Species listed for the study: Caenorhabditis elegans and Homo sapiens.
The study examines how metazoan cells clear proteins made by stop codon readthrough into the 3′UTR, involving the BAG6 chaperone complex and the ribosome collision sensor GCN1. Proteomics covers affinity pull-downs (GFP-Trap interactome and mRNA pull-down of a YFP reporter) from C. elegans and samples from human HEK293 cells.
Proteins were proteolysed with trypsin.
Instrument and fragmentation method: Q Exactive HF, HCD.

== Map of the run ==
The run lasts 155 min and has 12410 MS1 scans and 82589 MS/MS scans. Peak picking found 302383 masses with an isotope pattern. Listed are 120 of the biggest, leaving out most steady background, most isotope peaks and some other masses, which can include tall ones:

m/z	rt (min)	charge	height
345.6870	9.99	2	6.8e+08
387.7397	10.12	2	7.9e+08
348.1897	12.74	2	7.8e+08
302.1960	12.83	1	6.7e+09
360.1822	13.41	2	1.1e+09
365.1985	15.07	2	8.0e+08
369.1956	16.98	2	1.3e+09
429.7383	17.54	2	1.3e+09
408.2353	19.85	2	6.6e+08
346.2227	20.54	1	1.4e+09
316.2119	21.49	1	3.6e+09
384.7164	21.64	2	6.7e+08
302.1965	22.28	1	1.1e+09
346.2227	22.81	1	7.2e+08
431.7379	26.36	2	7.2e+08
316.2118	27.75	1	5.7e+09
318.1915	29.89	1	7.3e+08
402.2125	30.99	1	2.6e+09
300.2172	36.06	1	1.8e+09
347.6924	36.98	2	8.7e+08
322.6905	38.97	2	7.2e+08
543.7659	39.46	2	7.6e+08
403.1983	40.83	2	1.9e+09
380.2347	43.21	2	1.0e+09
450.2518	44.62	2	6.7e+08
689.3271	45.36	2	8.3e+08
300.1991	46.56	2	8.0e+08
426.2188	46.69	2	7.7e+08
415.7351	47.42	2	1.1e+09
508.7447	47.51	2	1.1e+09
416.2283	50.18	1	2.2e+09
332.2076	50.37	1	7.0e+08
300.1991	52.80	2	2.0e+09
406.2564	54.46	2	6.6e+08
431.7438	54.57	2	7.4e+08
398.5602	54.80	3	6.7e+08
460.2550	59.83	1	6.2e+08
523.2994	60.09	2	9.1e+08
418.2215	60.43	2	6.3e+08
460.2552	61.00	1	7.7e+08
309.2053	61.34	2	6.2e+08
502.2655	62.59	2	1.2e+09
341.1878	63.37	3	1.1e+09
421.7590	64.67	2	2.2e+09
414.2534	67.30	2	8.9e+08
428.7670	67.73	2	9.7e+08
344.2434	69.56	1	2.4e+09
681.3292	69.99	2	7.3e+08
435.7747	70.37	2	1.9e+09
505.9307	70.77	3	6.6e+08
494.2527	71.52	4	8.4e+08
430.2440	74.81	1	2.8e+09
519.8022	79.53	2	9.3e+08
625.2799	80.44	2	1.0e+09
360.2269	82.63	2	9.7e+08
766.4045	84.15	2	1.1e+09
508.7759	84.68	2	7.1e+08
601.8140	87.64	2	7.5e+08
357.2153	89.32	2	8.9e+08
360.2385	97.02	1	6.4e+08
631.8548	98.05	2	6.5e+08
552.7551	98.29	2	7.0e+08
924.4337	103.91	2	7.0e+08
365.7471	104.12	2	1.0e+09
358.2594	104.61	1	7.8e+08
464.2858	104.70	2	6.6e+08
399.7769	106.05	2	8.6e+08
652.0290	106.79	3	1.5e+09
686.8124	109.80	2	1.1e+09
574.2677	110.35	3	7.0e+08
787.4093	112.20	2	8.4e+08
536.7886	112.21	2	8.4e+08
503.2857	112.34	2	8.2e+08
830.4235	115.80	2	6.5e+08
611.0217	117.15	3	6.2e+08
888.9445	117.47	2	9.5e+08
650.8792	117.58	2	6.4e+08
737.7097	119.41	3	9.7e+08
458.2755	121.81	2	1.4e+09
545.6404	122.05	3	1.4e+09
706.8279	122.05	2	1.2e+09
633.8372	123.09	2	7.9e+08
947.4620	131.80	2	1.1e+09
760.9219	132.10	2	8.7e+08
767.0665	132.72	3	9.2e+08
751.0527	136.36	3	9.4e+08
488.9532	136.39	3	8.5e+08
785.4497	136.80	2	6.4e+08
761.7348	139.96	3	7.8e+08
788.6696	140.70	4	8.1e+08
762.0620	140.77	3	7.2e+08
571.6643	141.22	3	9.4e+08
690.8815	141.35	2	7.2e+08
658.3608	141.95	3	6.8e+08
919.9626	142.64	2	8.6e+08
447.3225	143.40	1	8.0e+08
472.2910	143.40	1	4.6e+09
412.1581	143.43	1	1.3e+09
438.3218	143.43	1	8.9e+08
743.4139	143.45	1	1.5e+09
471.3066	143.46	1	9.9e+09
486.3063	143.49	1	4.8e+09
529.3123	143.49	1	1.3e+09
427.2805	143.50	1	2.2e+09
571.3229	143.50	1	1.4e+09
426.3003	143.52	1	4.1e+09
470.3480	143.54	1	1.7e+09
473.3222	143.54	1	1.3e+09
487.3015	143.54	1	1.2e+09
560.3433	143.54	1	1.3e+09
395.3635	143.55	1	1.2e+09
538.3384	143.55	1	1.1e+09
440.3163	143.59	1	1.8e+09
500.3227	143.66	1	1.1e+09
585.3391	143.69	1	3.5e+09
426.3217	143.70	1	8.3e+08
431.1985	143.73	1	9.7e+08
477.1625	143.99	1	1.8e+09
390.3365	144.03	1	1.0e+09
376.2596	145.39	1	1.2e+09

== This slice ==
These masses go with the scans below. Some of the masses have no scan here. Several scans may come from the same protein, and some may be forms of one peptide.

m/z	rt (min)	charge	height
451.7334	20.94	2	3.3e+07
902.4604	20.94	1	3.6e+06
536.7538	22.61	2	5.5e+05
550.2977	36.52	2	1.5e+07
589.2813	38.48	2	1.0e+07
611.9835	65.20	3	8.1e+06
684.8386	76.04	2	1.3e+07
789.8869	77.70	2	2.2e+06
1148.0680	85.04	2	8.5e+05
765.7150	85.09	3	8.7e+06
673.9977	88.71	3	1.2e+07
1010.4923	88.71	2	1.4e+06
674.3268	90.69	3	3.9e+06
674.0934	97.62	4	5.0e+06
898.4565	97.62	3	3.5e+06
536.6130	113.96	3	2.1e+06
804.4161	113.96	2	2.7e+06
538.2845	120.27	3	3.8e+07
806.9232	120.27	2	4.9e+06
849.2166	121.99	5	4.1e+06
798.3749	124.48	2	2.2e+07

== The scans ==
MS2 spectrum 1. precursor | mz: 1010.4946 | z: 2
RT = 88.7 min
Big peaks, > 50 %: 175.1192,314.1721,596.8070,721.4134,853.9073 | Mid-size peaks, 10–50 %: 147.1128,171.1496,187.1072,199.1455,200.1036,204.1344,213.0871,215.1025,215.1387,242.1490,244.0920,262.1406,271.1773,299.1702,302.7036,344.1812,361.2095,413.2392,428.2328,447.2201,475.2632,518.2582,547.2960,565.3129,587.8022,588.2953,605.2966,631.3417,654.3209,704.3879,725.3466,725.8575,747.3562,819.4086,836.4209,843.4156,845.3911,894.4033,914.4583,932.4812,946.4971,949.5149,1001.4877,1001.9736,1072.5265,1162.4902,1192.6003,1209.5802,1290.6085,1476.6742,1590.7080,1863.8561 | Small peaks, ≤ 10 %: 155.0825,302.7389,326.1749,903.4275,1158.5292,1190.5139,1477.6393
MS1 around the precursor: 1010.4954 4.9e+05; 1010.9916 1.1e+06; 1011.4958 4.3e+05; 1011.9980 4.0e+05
Ion assignments: {"171.1496": "a2+", "175.1192": "y1+", "187.1072": "internal-VD-CO", "199.1455": "b2+", "215.1025": "internal-VD", "244.0920": "internal-DQ", "314.1721": "b3+", "413.2392": "b4+", "428.2328": "y3-NH3+", "547.2960": "internal-YLNR", "587.8022": "y9-H2O++", "588.2953": "y9-NH3++", "596.8070": "y9++", "654.3209": "y10++", "704.3879": "y5-NH3+", "721.4134": "y5+", "747.3562": "y12++", "819.4086": "y6-NH3+", "836.4209": "y6+", "845.3911": "y14-NH3++", "853.9073": "y14++", "932.4812": "y7-NH3+", "949.5149": "y7+", "1001.4877": "precursor-H2O++", "1001.9736": "precursor-NH3++", "1192.6003": "y9+", "1290.6085": "y10-NH3+", "1476.6742": "y12-NH3+", "1590.7080": "y13-NH3+"}
Proposed peptide: VVDVNGEDQDIDYLNRR
Probability: 99%

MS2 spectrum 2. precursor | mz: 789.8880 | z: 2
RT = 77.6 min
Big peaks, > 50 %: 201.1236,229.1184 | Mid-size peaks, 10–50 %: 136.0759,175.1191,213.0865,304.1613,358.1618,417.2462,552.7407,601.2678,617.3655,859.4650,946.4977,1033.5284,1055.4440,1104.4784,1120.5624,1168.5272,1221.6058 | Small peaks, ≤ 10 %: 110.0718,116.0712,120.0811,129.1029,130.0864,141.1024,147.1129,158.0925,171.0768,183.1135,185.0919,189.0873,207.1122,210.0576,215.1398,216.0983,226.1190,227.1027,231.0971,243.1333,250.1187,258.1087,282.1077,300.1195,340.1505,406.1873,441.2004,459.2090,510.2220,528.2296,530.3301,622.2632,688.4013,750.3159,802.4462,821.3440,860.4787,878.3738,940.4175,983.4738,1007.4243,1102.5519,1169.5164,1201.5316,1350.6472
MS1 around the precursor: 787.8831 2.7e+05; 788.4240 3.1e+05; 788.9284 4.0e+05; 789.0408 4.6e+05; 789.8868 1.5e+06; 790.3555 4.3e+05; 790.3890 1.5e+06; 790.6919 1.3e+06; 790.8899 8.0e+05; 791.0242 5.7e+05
Ion assignments: {"158.0925": "y1-NH3+", "171.0768": "internal-TS-H2O", "175.1191": "y1+", "189.0873": "internal-TS", "201.1236": "a2+", "213.0865": "internal-ET-H2O", "215.1398": "internal-LE-CO", "229.1184": "b2+", "231.0971": "internal-ET", "243.1333": "internal-LE", "304.1613": "y2+", "340.1505": "b3-H2O+", "358.1618": "b3+", "417.2462": "y3+", "441.2004": "b4-H2O+", "459.2090": "b4+", "528.2296": "b5-H2O+", "530.3301": "y4+", "617.3655": "y5+", "688.4013": "y6+", "802.4462": "y7+", "859.4650": "y8+", "946.4977": "y9+", "1033.5284": "y10+", "1102.5519": "y11-H2O+", "1120.5624": "y11+", "1221.6058": "y12+", "1350.6472": "y13+"}
Proposed peptide: DLETSSSGNASLIER
Probability: 99%
Another precursor seems to contribute: AYTGREFDDLPPEQQSEAC(+57.02)R (3+, m/z 790.36): y3+ 406.1873, y5+ 622.2632, y6+ 750.3159, y7+ 878.3738, b8+ 940.4175, y8+ 1007.4243, b9+ 1055.4440, y9+ 1104.4784, b10+ 1168.5272, y10+ 1201.5316

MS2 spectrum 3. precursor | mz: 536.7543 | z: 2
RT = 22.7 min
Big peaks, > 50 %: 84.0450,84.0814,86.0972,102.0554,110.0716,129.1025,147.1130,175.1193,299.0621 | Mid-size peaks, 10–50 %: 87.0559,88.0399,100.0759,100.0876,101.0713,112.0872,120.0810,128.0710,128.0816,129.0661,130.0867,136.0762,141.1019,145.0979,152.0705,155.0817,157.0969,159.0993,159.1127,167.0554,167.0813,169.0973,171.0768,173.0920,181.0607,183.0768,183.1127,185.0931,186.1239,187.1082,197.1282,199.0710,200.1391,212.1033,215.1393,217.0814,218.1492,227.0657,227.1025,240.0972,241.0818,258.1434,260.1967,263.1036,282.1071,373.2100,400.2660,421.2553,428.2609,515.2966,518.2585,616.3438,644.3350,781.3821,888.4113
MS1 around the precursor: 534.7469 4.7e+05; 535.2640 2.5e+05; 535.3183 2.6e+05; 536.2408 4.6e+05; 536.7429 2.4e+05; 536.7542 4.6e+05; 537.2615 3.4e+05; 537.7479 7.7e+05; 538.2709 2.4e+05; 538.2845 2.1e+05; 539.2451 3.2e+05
Ion assignments: {"84.0450": "immonium Q-NH3", "84.0814": "immonium K-NH3", "88.0399": "immonium D", "101.0713": "a1+", "129.1025": "y1-H2O+", "130.0867": "y1-NH3+", "136.0762": "immonium Y", "147.1130": "y1+", "200.1391": "a2+", "218.1492": "y2+"}
Proposed peptide: QVDM(+15.99)TTYAK
Probability: 90%

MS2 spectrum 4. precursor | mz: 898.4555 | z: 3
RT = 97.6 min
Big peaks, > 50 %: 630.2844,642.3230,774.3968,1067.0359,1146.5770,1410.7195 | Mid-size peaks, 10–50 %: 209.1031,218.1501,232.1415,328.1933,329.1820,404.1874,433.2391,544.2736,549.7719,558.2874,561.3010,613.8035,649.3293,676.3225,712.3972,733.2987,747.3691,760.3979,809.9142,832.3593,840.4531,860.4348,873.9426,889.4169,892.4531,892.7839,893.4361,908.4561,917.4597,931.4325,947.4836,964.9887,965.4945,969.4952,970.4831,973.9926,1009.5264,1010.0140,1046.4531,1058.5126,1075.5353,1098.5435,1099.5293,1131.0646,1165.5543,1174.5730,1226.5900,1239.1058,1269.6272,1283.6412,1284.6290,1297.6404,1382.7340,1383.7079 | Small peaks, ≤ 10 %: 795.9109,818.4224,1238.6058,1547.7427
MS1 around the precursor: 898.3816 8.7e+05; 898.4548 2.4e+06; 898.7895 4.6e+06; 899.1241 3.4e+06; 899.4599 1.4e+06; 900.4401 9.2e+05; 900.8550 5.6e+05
Ion assignments: {"209.1031": "internal-HA", "218.1501": "y2+", "329.1820": "y3-NH3+", "433.2391": "y4+", "544.2736": "y5-NH3+", "549.7719": "b10++", "561.3010": "y5+", "613.8035": "b11++", "642.3230": "y12++", "649.3293": "b12++", "676.3225": "y6+", "712.3972": "b6+", "747.3691": "y7+", "774.3968": "b14++", "809.9142": "b15++", "840.4531": "b8+", "860.4348": "y8+", "873.9426": "b16++", "892.4531": "precursor-H2O+++", "892.7839": "precursor-NH3+++", "908.4561": "b17-H2O++", "917.4597": "b17++", "947.4836": "y9+", "964.9887": "b18-H2O++", "965.4945": "b18-NH3++", "969.4952": "b9+", "973.9926": "b18++", "1009.5264": "b19++", "1058.5126": "y10-NH3+", "1067.0359": "b20++", "1075.5353": "y10+", "1098.5435": "b10+", "1131.0646": "b21++", "1146.5770": "y11+", "1165.5543": "b22-H2O++", "1174.5730": "b22++", "1226.5900": "b11+", "1238.6058": "b23++", "1239.1058": "b23++ 13C", "1283.6412": "y12+", "1297.6404": "b12+", "1382.7340": "a13+", "1410.7195": "b13+"}
Proposed peptide: LERELAGAEEQALHAQSIADQSQAK
Probability: 99%

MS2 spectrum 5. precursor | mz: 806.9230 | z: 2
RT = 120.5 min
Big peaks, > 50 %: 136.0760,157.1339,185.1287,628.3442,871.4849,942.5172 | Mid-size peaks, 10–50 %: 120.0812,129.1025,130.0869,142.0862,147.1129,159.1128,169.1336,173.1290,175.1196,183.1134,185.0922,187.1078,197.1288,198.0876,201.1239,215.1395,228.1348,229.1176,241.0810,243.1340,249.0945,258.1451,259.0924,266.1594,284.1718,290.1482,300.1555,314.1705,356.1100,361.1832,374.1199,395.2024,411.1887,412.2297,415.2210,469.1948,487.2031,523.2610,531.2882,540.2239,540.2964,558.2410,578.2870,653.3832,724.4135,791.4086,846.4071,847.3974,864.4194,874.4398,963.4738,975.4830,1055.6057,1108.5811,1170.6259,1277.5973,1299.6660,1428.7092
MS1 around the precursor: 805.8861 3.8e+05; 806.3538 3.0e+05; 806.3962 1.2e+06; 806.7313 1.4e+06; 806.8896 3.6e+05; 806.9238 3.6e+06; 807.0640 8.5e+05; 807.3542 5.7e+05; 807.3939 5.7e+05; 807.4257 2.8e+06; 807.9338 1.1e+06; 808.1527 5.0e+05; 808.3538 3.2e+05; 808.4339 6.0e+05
Ion assignments: {"120.0812": "immonium F", "129.1025": "y1-H2O+", "130.0869": "y1-NH3+", "147.1129": "y1+", "157.1339": "a2+", "185.1287": "b2+", "201.1239": "internal-DL-CO", "215.1395": "internal-LE-CO", "229.1176": "internal-DL", "241.0810": "internal-EE-H2O", "243.1340": "internal-LE", "259.0924": "internal-EE", "266.1594": "y2-H2O+", "284.1718": "y2+", "290.1482": "internal-AFA", "300.1555": "internal-DLA", "314.1705": "b3+", "356.1100": "internal-EED-H2O", "374.1199": "internal-EED", "395.2024": "y3-NH3+", "412.2297": "y3+", "487.2031": "internal-LEED", "523.2610": "y4-NH3+", "540.2239": "b5-H2O+", "540.2964": "y4+", "558.2410": "b5+", "653.3832": "y5+", "724.4135": "y6+", "871.4849": "y7+", "942.5172": "y8+", "1055.6057": "y9+", "1170.6259": "y10+", "1299.6660": "y11+", "1428.7092": "y12+"}
Proposed peptide: ALEEDLAFALQQHK
Probability: 99%

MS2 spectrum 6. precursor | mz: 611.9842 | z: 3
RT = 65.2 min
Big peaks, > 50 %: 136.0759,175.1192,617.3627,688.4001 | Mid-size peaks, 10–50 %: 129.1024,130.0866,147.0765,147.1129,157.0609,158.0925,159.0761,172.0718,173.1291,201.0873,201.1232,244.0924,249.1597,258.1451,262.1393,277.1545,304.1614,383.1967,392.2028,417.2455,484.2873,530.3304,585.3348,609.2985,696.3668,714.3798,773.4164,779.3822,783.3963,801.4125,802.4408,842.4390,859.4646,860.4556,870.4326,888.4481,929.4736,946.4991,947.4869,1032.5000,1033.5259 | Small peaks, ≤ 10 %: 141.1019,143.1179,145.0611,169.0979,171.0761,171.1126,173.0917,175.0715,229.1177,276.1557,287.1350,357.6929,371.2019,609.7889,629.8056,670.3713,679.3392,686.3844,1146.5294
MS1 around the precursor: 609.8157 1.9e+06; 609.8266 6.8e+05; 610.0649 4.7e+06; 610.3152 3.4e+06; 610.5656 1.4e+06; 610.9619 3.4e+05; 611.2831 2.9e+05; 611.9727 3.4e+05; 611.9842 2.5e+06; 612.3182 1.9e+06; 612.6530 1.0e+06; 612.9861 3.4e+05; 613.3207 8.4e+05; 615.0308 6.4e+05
Relative to scan 2, the neutral mass is about 255.17 Da heavier. Recurring here: scan 2's y3+, y4+, y5+, y6+, y7+, y8+, y9+ and y10+. Moved by the same mass: that scan's b2+ to 484.2873 (b4+ here), b4+ to 714.3798 (b6+ here).
Ion assignments: {"145.0611": "internal-SG", "147.0765": "internal-SS-CO", "157.0609": "internal-SS-H2O", "158.0925": "y1-NH3+", "159.0761": "internal-AS", "172.0718": "internal-GN", "173.1291": "internal-SL-CO", "175.0715": "internal-SS", "175.1192": "y1+", "201.1232": "internal-SL", "229.1177": "internal-DL", "287.1350": "y2-NH3+", "304.1614": "y2+", "357.6929": "b6++", "371.2019": "b3+", "392.2028": "b7-H2O++", "417.2455": "y3+", "484.2873": "b4+", "530.3304": "y4+", "609.2985": "b12++", "617.3627": "y5+", "686.3844": "a6+", "688.4001": "y6+", "696.3668": "b6-H2O+", "714.3798": "b6+", "773.4164": "a7+", "783.3963": "b7-H2O+", "801.4125": "b7+", "802.4408": "y7+", "842.4390": "y8-NH3+", "859.4646": "y8+", "870.4326": "b8-H2O+", "888.4481": "b8+", "929.4736": "y9-NH3+", "946.4991": "y9+", "1032.5000": "b10+", "1033.5259": "y10+", "1146.5294": "b11+"}
Proposed peptide: VRDLETSSSGNASLIER
Probability: 99%

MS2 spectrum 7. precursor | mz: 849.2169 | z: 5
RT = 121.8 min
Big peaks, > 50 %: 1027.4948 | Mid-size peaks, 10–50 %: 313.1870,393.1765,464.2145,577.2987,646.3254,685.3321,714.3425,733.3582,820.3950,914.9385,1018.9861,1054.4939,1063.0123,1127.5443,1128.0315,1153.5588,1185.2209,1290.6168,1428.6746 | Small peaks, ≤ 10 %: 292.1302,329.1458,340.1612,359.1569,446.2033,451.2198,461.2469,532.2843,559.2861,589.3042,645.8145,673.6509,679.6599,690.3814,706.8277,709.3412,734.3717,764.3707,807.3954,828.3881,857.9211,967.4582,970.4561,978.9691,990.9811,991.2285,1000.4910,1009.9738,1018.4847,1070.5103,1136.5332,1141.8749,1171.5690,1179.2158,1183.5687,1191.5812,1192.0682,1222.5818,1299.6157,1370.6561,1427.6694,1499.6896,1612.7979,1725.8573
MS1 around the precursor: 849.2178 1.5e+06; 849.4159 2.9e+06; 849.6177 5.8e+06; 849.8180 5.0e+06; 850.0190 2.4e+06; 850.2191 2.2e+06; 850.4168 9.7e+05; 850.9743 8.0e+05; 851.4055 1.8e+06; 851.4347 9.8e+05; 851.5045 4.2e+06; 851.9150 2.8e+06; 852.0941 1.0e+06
Ion assignments: {"292.1302": "internal-YQ", "313.1870": "internal-QAL", "329.1458": "internal-QEA", "340.1612": "internal-PQN", "359.1569": "internal-TQE", "393.1765": "b3+", "446.2033": "b4-H2O+", "461.2469": "y4+", "464.2145": "b4+", "532.2843": "y5+", "559.2861": "b5-H2O+", "577.2987": "b5+", "589.3042": "y6+", "645.8145": "y13++", "646.3254": "y7+", "685.3321": "y20+++", "690.3814": "b6+", "714.3425": "y14++", "733.3582": "y8+", "807.3954": "y16++", "820.3950": "y9+", "828.3881": "y24+++", "857.9211": "y17++", "914.9385": "y18++", "967.4582": "y10+", "970.4561": "y19-NH3++", "978.9691": "y19++", "1018.4847": "y20-H2O++", "1018.9861": "y20-NH3++", "1027.4948": "y20++", "1054.4939": "y11+", "1063.0123": "y21++", "1127.5443": "y22++", "1136.5332": "y12-NH3+", "1141.8749": "y32+++", "1153.5588": "y12+", "1222.5818": "y34+++", "1290.6168": "y13+", "1427.6694": "y14+", "1428.6746": "y14+ 13C"}
Proposed peptide: TYQALLEGEEERLNLTQEAPQNTSVHHVSFSSGGASAQR
Probability: 99%

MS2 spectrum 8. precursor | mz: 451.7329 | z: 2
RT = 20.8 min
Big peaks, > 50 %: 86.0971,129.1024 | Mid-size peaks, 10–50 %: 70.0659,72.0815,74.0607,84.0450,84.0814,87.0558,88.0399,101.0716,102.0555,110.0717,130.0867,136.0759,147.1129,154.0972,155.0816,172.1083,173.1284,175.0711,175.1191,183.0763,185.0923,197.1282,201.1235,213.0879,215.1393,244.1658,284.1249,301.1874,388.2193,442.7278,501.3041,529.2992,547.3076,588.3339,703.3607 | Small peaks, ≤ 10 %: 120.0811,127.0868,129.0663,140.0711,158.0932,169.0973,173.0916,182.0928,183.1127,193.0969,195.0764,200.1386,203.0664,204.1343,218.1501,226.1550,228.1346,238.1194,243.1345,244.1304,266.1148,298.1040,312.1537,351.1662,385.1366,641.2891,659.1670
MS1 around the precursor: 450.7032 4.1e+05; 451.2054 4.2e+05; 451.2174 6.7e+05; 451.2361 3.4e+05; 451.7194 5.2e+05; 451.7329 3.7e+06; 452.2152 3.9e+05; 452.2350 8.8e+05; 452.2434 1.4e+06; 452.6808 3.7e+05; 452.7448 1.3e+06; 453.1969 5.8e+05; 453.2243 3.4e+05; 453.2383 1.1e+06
Ion assignments: {"70.0659": "immonium P", "84.0450": "immonium Q-NH3", "84.0814": "immonium K-NH3", "86.0971": "immonium L/I", "88.0399": "immonium D", "101.0716": "a1+", "127.0868": "internal-GP-CO", "129.1024": "y1-H2O+", "130.0867": "y1-NH3+", "147.1129": "y1+", "155.0816": "internal-GP", "172.1083": "a2+", "173.1284": "internal-SL-CO", "175.0711": "internal-DS-CO", "182.0928": "b2-H2O+", "183.0763": "b2-NH3+", "183.1127": "internal-SL-H2O", "201.1235": "internal-SL", "203.0664": "internal-DS", "226.1550": "y2-H2O+", "244.1658": "y2+", "298.1040": "b3-NH3+", "301.1874": "y3+", "385.1366": "b4-NH3+", "388.2193": "y4+", "442.7278": "precursor-H2O++", "501.3041": "y5+", "588.3339": "y6+", "641.2891": "b7-H2O+", "703.3607": "y7+"}
Proposed peptide: QADSLSGPK
Probability: 99%

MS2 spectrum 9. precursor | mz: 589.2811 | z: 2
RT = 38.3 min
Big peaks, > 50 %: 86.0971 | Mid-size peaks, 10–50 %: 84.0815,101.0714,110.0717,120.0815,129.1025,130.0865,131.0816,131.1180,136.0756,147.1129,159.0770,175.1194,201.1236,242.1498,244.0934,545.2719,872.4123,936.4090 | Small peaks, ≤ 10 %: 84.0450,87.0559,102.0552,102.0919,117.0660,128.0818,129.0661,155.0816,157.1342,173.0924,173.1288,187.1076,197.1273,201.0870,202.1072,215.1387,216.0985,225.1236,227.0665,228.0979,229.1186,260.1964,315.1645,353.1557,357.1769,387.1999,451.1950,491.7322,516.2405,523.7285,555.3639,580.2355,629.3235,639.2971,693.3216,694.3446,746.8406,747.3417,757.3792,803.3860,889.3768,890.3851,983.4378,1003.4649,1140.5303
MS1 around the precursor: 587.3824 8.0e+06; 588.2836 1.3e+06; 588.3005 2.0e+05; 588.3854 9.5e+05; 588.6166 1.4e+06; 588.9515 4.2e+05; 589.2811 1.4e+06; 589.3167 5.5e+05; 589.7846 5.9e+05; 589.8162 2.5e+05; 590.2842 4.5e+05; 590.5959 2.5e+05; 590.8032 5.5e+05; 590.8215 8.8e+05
Ion assignments: {"84.0450": "immonium E-H2O", "86.0971": "immonium L/I", "101.0714": "immonium Q", "102.0552": "immonium E", "175.1194": "y1+", "225.1236": "b2-NH3+", "242.1498": "b2+", "357.1769": "b3+", "387.1999": "y3-CH4SO+", "451.1950": "y3+", "516.2405": "y4-CH4SO+", "523.7285": "y8-H2O++", "580.2355": "y4+", "629.3235": "y5-CH4SO+", "693.3216": "y5+", "757.3792": "y6-CH4SO+", "872.4123": "y7-CH4SO+", "936.4090": "y7+"}
Proposed peptide: LQDQIEEM(+15.99)R
Probability: 99%

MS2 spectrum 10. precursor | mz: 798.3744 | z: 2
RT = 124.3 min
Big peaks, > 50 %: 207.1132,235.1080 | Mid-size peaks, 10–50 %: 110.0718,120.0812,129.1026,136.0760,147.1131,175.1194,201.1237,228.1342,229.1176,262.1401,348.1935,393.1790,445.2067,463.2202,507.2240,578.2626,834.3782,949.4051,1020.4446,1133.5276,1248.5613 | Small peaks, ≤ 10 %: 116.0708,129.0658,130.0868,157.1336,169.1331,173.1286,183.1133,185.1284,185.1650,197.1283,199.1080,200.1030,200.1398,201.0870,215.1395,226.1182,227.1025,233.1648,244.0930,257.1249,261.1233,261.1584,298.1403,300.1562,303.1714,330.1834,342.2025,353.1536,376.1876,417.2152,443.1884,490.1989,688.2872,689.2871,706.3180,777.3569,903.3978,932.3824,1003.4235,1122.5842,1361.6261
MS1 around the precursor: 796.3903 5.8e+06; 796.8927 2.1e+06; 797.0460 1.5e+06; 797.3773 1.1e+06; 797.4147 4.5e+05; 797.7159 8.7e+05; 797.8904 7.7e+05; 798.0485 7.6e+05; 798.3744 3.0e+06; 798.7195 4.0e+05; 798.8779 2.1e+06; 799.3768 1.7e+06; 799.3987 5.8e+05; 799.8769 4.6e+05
Ion assignments: {"120.0812": "immonium F", "129.0658": "internal-GA", "129.1026": "y1-H2O+", "130.0868": "y1-NH3+", "147.1131": "y1+", "157.1336": "internal-LA-CO", "185.1284": "internal-LA", "200.1030": "internal-AQ", "201.1237": "internal-LD-CO", "207.1132": "a2+", "229.1176": "internal-LD", "233.1648": "internal-FL-CO", "235.1080": "b2+", "244.0930": "internal-ADG", "257.1249": "internal-GAQ", "261.1584": "internal-FL", "262.1401": "y2+", "300.1562": "internal-DLA", "330.1834": "b3-H2O+", "342.2025": "internal-LDL", "348.1935": "b3+", "376.1876": "internal-FLD", "393.1790": "y3+", "445.2067": "b4-H2O+", "463.2202": "b4+", "490.1989": "y4-NH3+", "507.2240": "y4+", "578.2626": "y5+", "689.2871": "y6-NH3+", "706.3180": "y6+", "777.3569": "y7+", "834.3782": "y8+", "932.3824": "y9-NH3+", "949.4051": "y9+", "1003.4235": "y10-NH3+", "1020.4446": "y10+", "1133.5276": "y11+", "1248.5613": "y12+"}
Proposed peptide: SFLDLADGAQANMDK
Probability: 99%

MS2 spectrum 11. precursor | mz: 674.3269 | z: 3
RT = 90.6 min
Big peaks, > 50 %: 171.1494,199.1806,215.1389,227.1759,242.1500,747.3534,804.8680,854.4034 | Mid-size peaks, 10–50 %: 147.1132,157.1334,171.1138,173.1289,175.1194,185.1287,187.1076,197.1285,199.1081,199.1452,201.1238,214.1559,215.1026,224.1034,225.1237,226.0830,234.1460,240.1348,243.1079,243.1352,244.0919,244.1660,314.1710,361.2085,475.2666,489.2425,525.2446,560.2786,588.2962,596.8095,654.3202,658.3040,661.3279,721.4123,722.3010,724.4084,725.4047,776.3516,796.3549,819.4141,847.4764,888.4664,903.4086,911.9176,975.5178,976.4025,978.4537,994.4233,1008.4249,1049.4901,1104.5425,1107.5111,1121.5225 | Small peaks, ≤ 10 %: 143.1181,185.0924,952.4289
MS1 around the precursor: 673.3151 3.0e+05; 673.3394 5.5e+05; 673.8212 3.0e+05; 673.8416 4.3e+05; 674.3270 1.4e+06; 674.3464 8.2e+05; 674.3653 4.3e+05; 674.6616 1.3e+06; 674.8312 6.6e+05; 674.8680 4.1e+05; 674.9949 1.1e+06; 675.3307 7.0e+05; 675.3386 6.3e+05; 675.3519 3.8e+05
Relative to scan 1, this peptide measures about 0.98 Da heavier. Recurring here: that scan's b2+, b3+, y1+, y5+, y9++, y10++ and y12++. Moved by the same mass, divided by the ion's charge: scan 1's y14++ to 854.4034.
Ion assignments: {"171.1494": "a2+", "175.1194": "y1+", "187.1076": "internal-VD-CO", "199.1452": "b2+", "215.1026": "internal-VD", "244.0919": "internal-DQ", "314.1710": "b3+", "361.2085": "y5++", "475.2666": "y7++", "588.2962": "y9-NH3++", "596.8095": "y9++", "654.3202": "y10++", "721.4123": "y5+", "747.3534": "y12++", "796.3549": "y13-NH3++", "804.8680": "y13++", "819.4141": "y6-NH3+", "854.4034": "y14++", "903.4086": "y15-NH3++", "911.9176": "y15++"}
Proposed peptide: VVDVN(+0.98)GEDQDIDYLNRR
Probability: 99%

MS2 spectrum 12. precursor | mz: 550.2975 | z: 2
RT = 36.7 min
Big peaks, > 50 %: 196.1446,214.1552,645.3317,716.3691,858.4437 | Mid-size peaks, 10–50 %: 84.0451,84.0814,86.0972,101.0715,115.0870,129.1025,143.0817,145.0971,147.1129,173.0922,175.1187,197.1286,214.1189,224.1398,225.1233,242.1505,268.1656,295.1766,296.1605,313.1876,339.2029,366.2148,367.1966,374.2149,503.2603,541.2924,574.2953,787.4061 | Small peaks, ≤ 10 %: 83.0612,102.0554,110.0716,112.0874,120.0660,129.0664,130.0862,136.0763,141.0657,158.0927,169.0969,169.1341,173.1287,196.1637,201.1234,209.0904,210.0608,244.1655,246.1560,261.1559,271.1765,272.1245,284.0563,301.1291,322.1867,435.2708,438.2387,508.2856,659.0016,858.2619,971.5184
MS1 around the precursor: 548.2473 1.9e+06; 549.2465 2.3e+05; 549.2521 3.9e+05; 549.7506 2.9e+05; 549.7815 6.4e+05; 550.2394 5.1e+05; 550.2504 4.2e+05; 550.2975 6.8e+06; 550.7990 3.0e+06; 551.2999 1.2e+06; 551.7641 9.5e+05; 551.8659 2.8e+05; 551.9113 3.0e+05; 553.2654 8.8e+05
Ion assignments: {"84.0451": "immonium E-H2O", "86.0972": "immonium L/I", "101.0715": "a1+", "102.0554": "immonium E", "112.0874": "immonium R-NH3", "115.0870": "internal-AA-CO", "143.0817": "internal-AA", "158.0927": "y1-NH3+", "175.1187": "y1+", "214.1189": "internal-AAA", "214.1552": "a2+", "224.1398": "b2-H2O+", "225.1233": "b2-NH3+", "242.1505": "b2+", "246.1560": "y2+", "272.1245": "internal-AAE", "295.1766": "b3-H2O+", "296.1605": "b3-NH3+", "313.1876": "b3+", "366.2148": "b4-H2O+", "367.1966": "b4-NH3+", "374.2149": "y3+", "438.2387": "b5-NH3+", "503.2603": "y4+", "508.2856": "b6-H2O+", "541.2924": "precursor-H2O++", "574.2953": "y5+", "645.3317": "y6+", "716.3691": "y7+", "787.4061": "y8+", "858.4437": "y9+", "971.5184": "y10+"}
Proposed peptide: QLAAAAAEQAR
Probability: 99%

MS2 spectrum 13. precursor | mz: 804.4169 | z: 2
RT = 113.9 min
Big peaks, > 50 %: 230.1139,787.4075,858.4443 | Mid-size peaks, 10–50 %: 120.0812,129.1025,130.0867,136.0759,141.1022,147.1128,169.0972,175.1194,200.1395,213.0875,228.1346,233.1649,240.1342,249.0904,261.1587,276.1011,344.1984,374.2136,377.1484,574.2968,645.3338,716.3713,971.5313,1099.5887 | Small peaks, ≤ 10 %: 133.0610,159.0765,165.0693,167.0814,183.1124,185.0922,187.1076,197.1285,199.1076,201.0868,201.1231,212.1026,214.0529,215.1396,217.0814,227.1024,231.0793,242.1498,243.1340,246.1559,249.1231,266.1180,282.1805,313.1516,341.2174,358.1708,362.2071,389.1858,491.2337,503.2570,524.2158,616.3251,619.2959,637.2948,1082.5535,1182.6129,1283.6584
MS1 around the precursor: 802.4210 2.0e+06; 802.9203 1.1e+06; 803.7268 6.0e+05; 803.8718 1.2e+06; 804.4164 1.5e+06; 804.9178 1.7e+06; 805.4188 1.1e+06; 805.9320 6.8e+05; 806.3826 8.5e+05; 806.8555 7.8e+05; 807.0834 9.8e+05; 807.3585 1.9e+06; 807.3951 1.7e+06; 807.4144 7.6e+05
Compared with scan 12, the neutral mass is about 508.24 Da heavier. Shared peaks include that scan's y3+, y4+, y5+, y6+, y7+, y8+, y9+ and y10+.
Ion assignments: {"120.0812": "immonium F", "175.1194": "y1+", "201.0868": "internal-AE", "231.0793": "internal-TM(+15.99)-H2O", "233.1649": "a2+", "242.1498": "internal-QL", "246.1559": "y2+", "249.0904": "internal-TM(+15.99)", "249.1231": "internal-FT", "261.1587": "b2+", "276.1011": "internal-M(+15.99)Q", "344.1984": "b3-H2O+", "362.2071": "b3+", "374.2136": "y3+", "377.1484": "internal-TM(+15.99)Q", "389.1858": "internal-M(+15.99)QL", "491.2337": "b4-H2O+", "503.2570": "y4+", "524.2158": "internal-FTM(+15.99)Q", "574.2968": "y5+", "619.2959": "b5-H2O+", "637.2948": "b5+", "645.3338": "y6+", "716.3713": "y7+", "787.4075": "y8+", "858.4443": "y9+", "971.5313": "y10+", "1082.5535": "y11-NH3+", "1099.5887": "y11+"}
Proposed peptide: LFTM(+15.99)QLAAAAAEQAR
Probability: 99%

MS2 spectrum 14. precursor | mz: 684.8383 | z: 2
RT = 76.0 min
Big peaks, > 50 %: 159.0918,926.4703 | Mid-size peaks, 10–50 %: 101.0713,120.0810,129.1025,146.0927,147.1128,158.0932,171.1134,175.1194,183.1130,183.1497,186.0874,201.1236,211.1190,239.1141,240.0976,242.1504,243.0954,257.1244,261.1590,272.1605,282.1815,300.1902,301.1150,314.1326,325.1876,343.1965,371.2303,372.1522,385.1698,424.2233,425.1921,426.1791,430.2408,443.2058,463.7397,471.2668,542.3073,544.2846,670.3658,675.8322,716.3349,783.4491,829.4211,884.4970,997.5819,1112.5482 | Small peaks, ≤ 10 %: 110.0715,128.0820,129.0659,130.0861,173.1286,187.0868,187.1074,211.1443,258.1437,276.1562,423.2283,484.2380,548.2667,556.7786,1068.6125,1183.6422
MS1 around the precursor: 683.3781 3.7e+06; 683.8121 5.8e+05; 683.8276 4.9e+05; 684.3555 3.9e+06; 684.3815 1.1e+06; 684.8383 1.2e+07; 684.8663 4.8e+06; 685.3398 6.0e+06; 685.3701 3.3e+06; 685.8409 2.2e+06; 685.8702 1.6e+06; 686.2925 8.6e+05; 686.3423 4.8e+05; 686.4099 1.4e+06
Ion assignments: {"101.0713": "a1+", "158.0932": "y1-NH3+", "159.0918": "immonium W", "171.1134": "internal-IG", "175.1194": "y1+", "183.1497": "internal-PI-CO", "211.1443": "internal-PI", "239.1141": "b2-H2O+", "240.0976": "b2-NH3+", "257.1244": "b2+", "425.1921": "b3-H2O+", "426.1791": "b3-NH3+", "430.2408": "y4+", "443.2058": "b3+", "463.7397": "y9++", "544.2846": "y5+", "548.2667": "y10-NH3++", "556.7786": "y10++", "675.8322": "precursor-H2O++", "716.3349": "y7+", "829.4211": "y8+", "926.4703": "y9+", "1112.5482": "y10+"}
Proposed peptide: QQWPIGDNPSAR
Probability: 99%

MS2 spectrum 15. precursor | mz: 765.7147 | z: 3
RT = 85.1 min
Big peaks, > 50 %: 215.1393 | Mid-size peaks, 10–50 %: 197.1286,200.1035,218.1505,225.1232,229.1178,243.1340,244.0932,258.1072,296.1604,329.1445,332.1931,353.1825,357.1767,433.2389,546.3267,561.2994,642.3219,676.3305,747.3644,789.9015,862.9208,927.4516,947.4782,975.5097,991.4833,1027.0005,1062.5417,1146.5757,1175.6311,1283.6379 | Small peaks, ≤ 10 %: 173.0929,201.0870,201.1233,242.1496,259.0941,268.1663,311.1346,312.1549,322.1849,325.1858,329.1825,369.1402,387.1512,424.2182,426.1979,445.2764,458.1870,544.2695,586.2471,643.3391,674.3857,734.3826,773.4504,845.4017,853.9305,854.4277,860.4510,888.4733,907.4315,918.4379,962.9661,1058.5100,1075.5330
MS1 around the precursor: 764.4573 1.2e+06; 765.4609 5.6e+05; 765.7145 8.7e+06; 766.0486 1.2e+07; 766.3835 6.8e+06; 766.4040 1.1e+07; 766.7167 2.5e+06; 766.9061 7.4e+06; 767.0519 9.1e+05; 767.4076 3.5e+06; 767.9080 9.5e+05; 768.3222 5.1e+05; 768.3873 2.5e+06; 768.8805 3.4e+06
Against scan 4, this peptide measures about 398.22 Da lighter. Recurring here: that scan's y6+, y7+, y8+, y9+, y10+, y11+, y12+ and y12++.
Ion assignments: {"173.0929": "internal-AE-CO", "200.1035": "internal-QA", "201.0870": "internal-AE", "201.1233": "y2-NH3+", "215.1393": "a2+", "218.1505": "y2+", "225.1232": "b2-H2O+", "242.1496": "internal-LAG", "243.1340": "b2+", "244.0932": "internal-DQ", "258.1072": "internal-EQ", "259.0941": "internal-EE", "296.1604": "b3-H2O+", "311.1346": "internal-EQA-H2O", "322.1849": "internal-ALH", "329.1445": "internal-EQA", "329.1825": "y3-NH3+", "353.1825": "b4-H2O+", "369.1402": "internal-EEQ-H2O", "387.1512": "internal-EEQ", "424.2182": "b5-H2O+", "433.2389": "y4+", "458.1870": "internal-AEEQ", "544.2695": "y5-NH3+", "561.2994": "y5+", "642.3219": "y12++", "676.3305": "y6+", "734.3826": "y14++", "747.3644": "y7+", "789.9015": "y15-NH3++", "853.9305": "y16-H2O++", "854.4277": "y16-NH3++", "860.4510": "y8+", "918.4379": "y17-H2O++", "927.4516": "y17++", "947.4782": "y9+", "962.9661": "y18++", "991.4833": "y19++", "1027.0005": "y20++", "1058.5100": "y10-NH3+", "1075.5330": "y10+", "1146.5757": "y11+", "1283.6379": "y12+"}
Proposed peptide: ELAGAEEQALHAQSIADQSQAK
Probability: 99%

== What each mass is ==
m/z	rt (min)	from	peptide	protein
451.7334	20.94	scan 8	QADSLSGPK	sqst-1
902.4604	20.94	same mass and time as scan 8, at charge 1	QADSLSGPK	sqst-1
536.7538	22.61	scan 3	QVDM(+15.99)TTYAK	lmn-1
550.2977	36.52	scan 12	QLAAAAAEQAR	sqst-1
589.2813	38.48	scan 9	LQDQIEEM(+15.99)R	lmn-1
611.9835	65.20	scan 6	VRDLETSSSGNASLIER	lmn-1
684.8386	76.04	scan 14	QQWPIGDNPSAR	lmn-1
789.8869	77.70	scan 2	DLETSSSGNASLIER	lmn-1
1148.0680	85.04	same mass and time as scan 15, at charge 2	ELAGAEEQALHAQSIADQSQAK	lmn-1
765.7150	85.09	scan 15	ELAGAEEQALHAQSIADQSQAK	lmn-1
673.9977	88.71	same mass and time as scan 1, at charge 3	VVDVNGEDQDIDYLNRR	lmn-1
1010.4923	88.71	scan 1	VVDVNGEDQDIDYLNRR	lmn-1
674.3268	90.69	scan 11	VVDVN(+0.98)GEDQDIDYLNRR	lmn-1
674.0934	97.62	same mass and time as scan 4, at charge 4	LERELAGAEEQALHAQSIADQSQAK	lmn-1
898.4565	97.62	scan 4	LERELAGAEEQALHAQSIADQSQAK	lmn-1
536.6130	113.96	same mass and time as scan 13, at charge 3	LFTM(+15.99)QLAAAAAEQAR	sqst-1
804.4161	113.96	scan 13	LFTM(+15.99)QLAAAAAEQAR	sqst-1
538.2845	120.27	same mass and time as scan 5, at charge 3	ALEEDLAFALQQHK	lmn-1
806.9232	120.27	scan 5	ALEEDLAFALQQHK	lmn-1
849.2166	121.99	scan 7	TYQALLEGEEERLNLTQEAPQNTSVHHVSFSSGGASAQR	lmn-1
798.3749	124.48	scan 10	SFLDLADGAQANMDK	sqst-1

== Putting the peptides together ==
- Scans 1, 2, 3, 4, 5, 6, 7, 9, 11, 14 and 15: 10 peptides of Lamin-1 (lmn-1, Q21443). These scans cover residues 137-161, 213-226, 237-245, 255-263, 306-322, 375-413, 420-436 and 523-534 of its 566 residues.
- Scans 8, 10, 12 and 13: 4 peptides of ZZ-type domain-containing protein (sqst-1, Q22436). These scans cover residues 352-366, 414-422 and 439-453 of its 693 residues.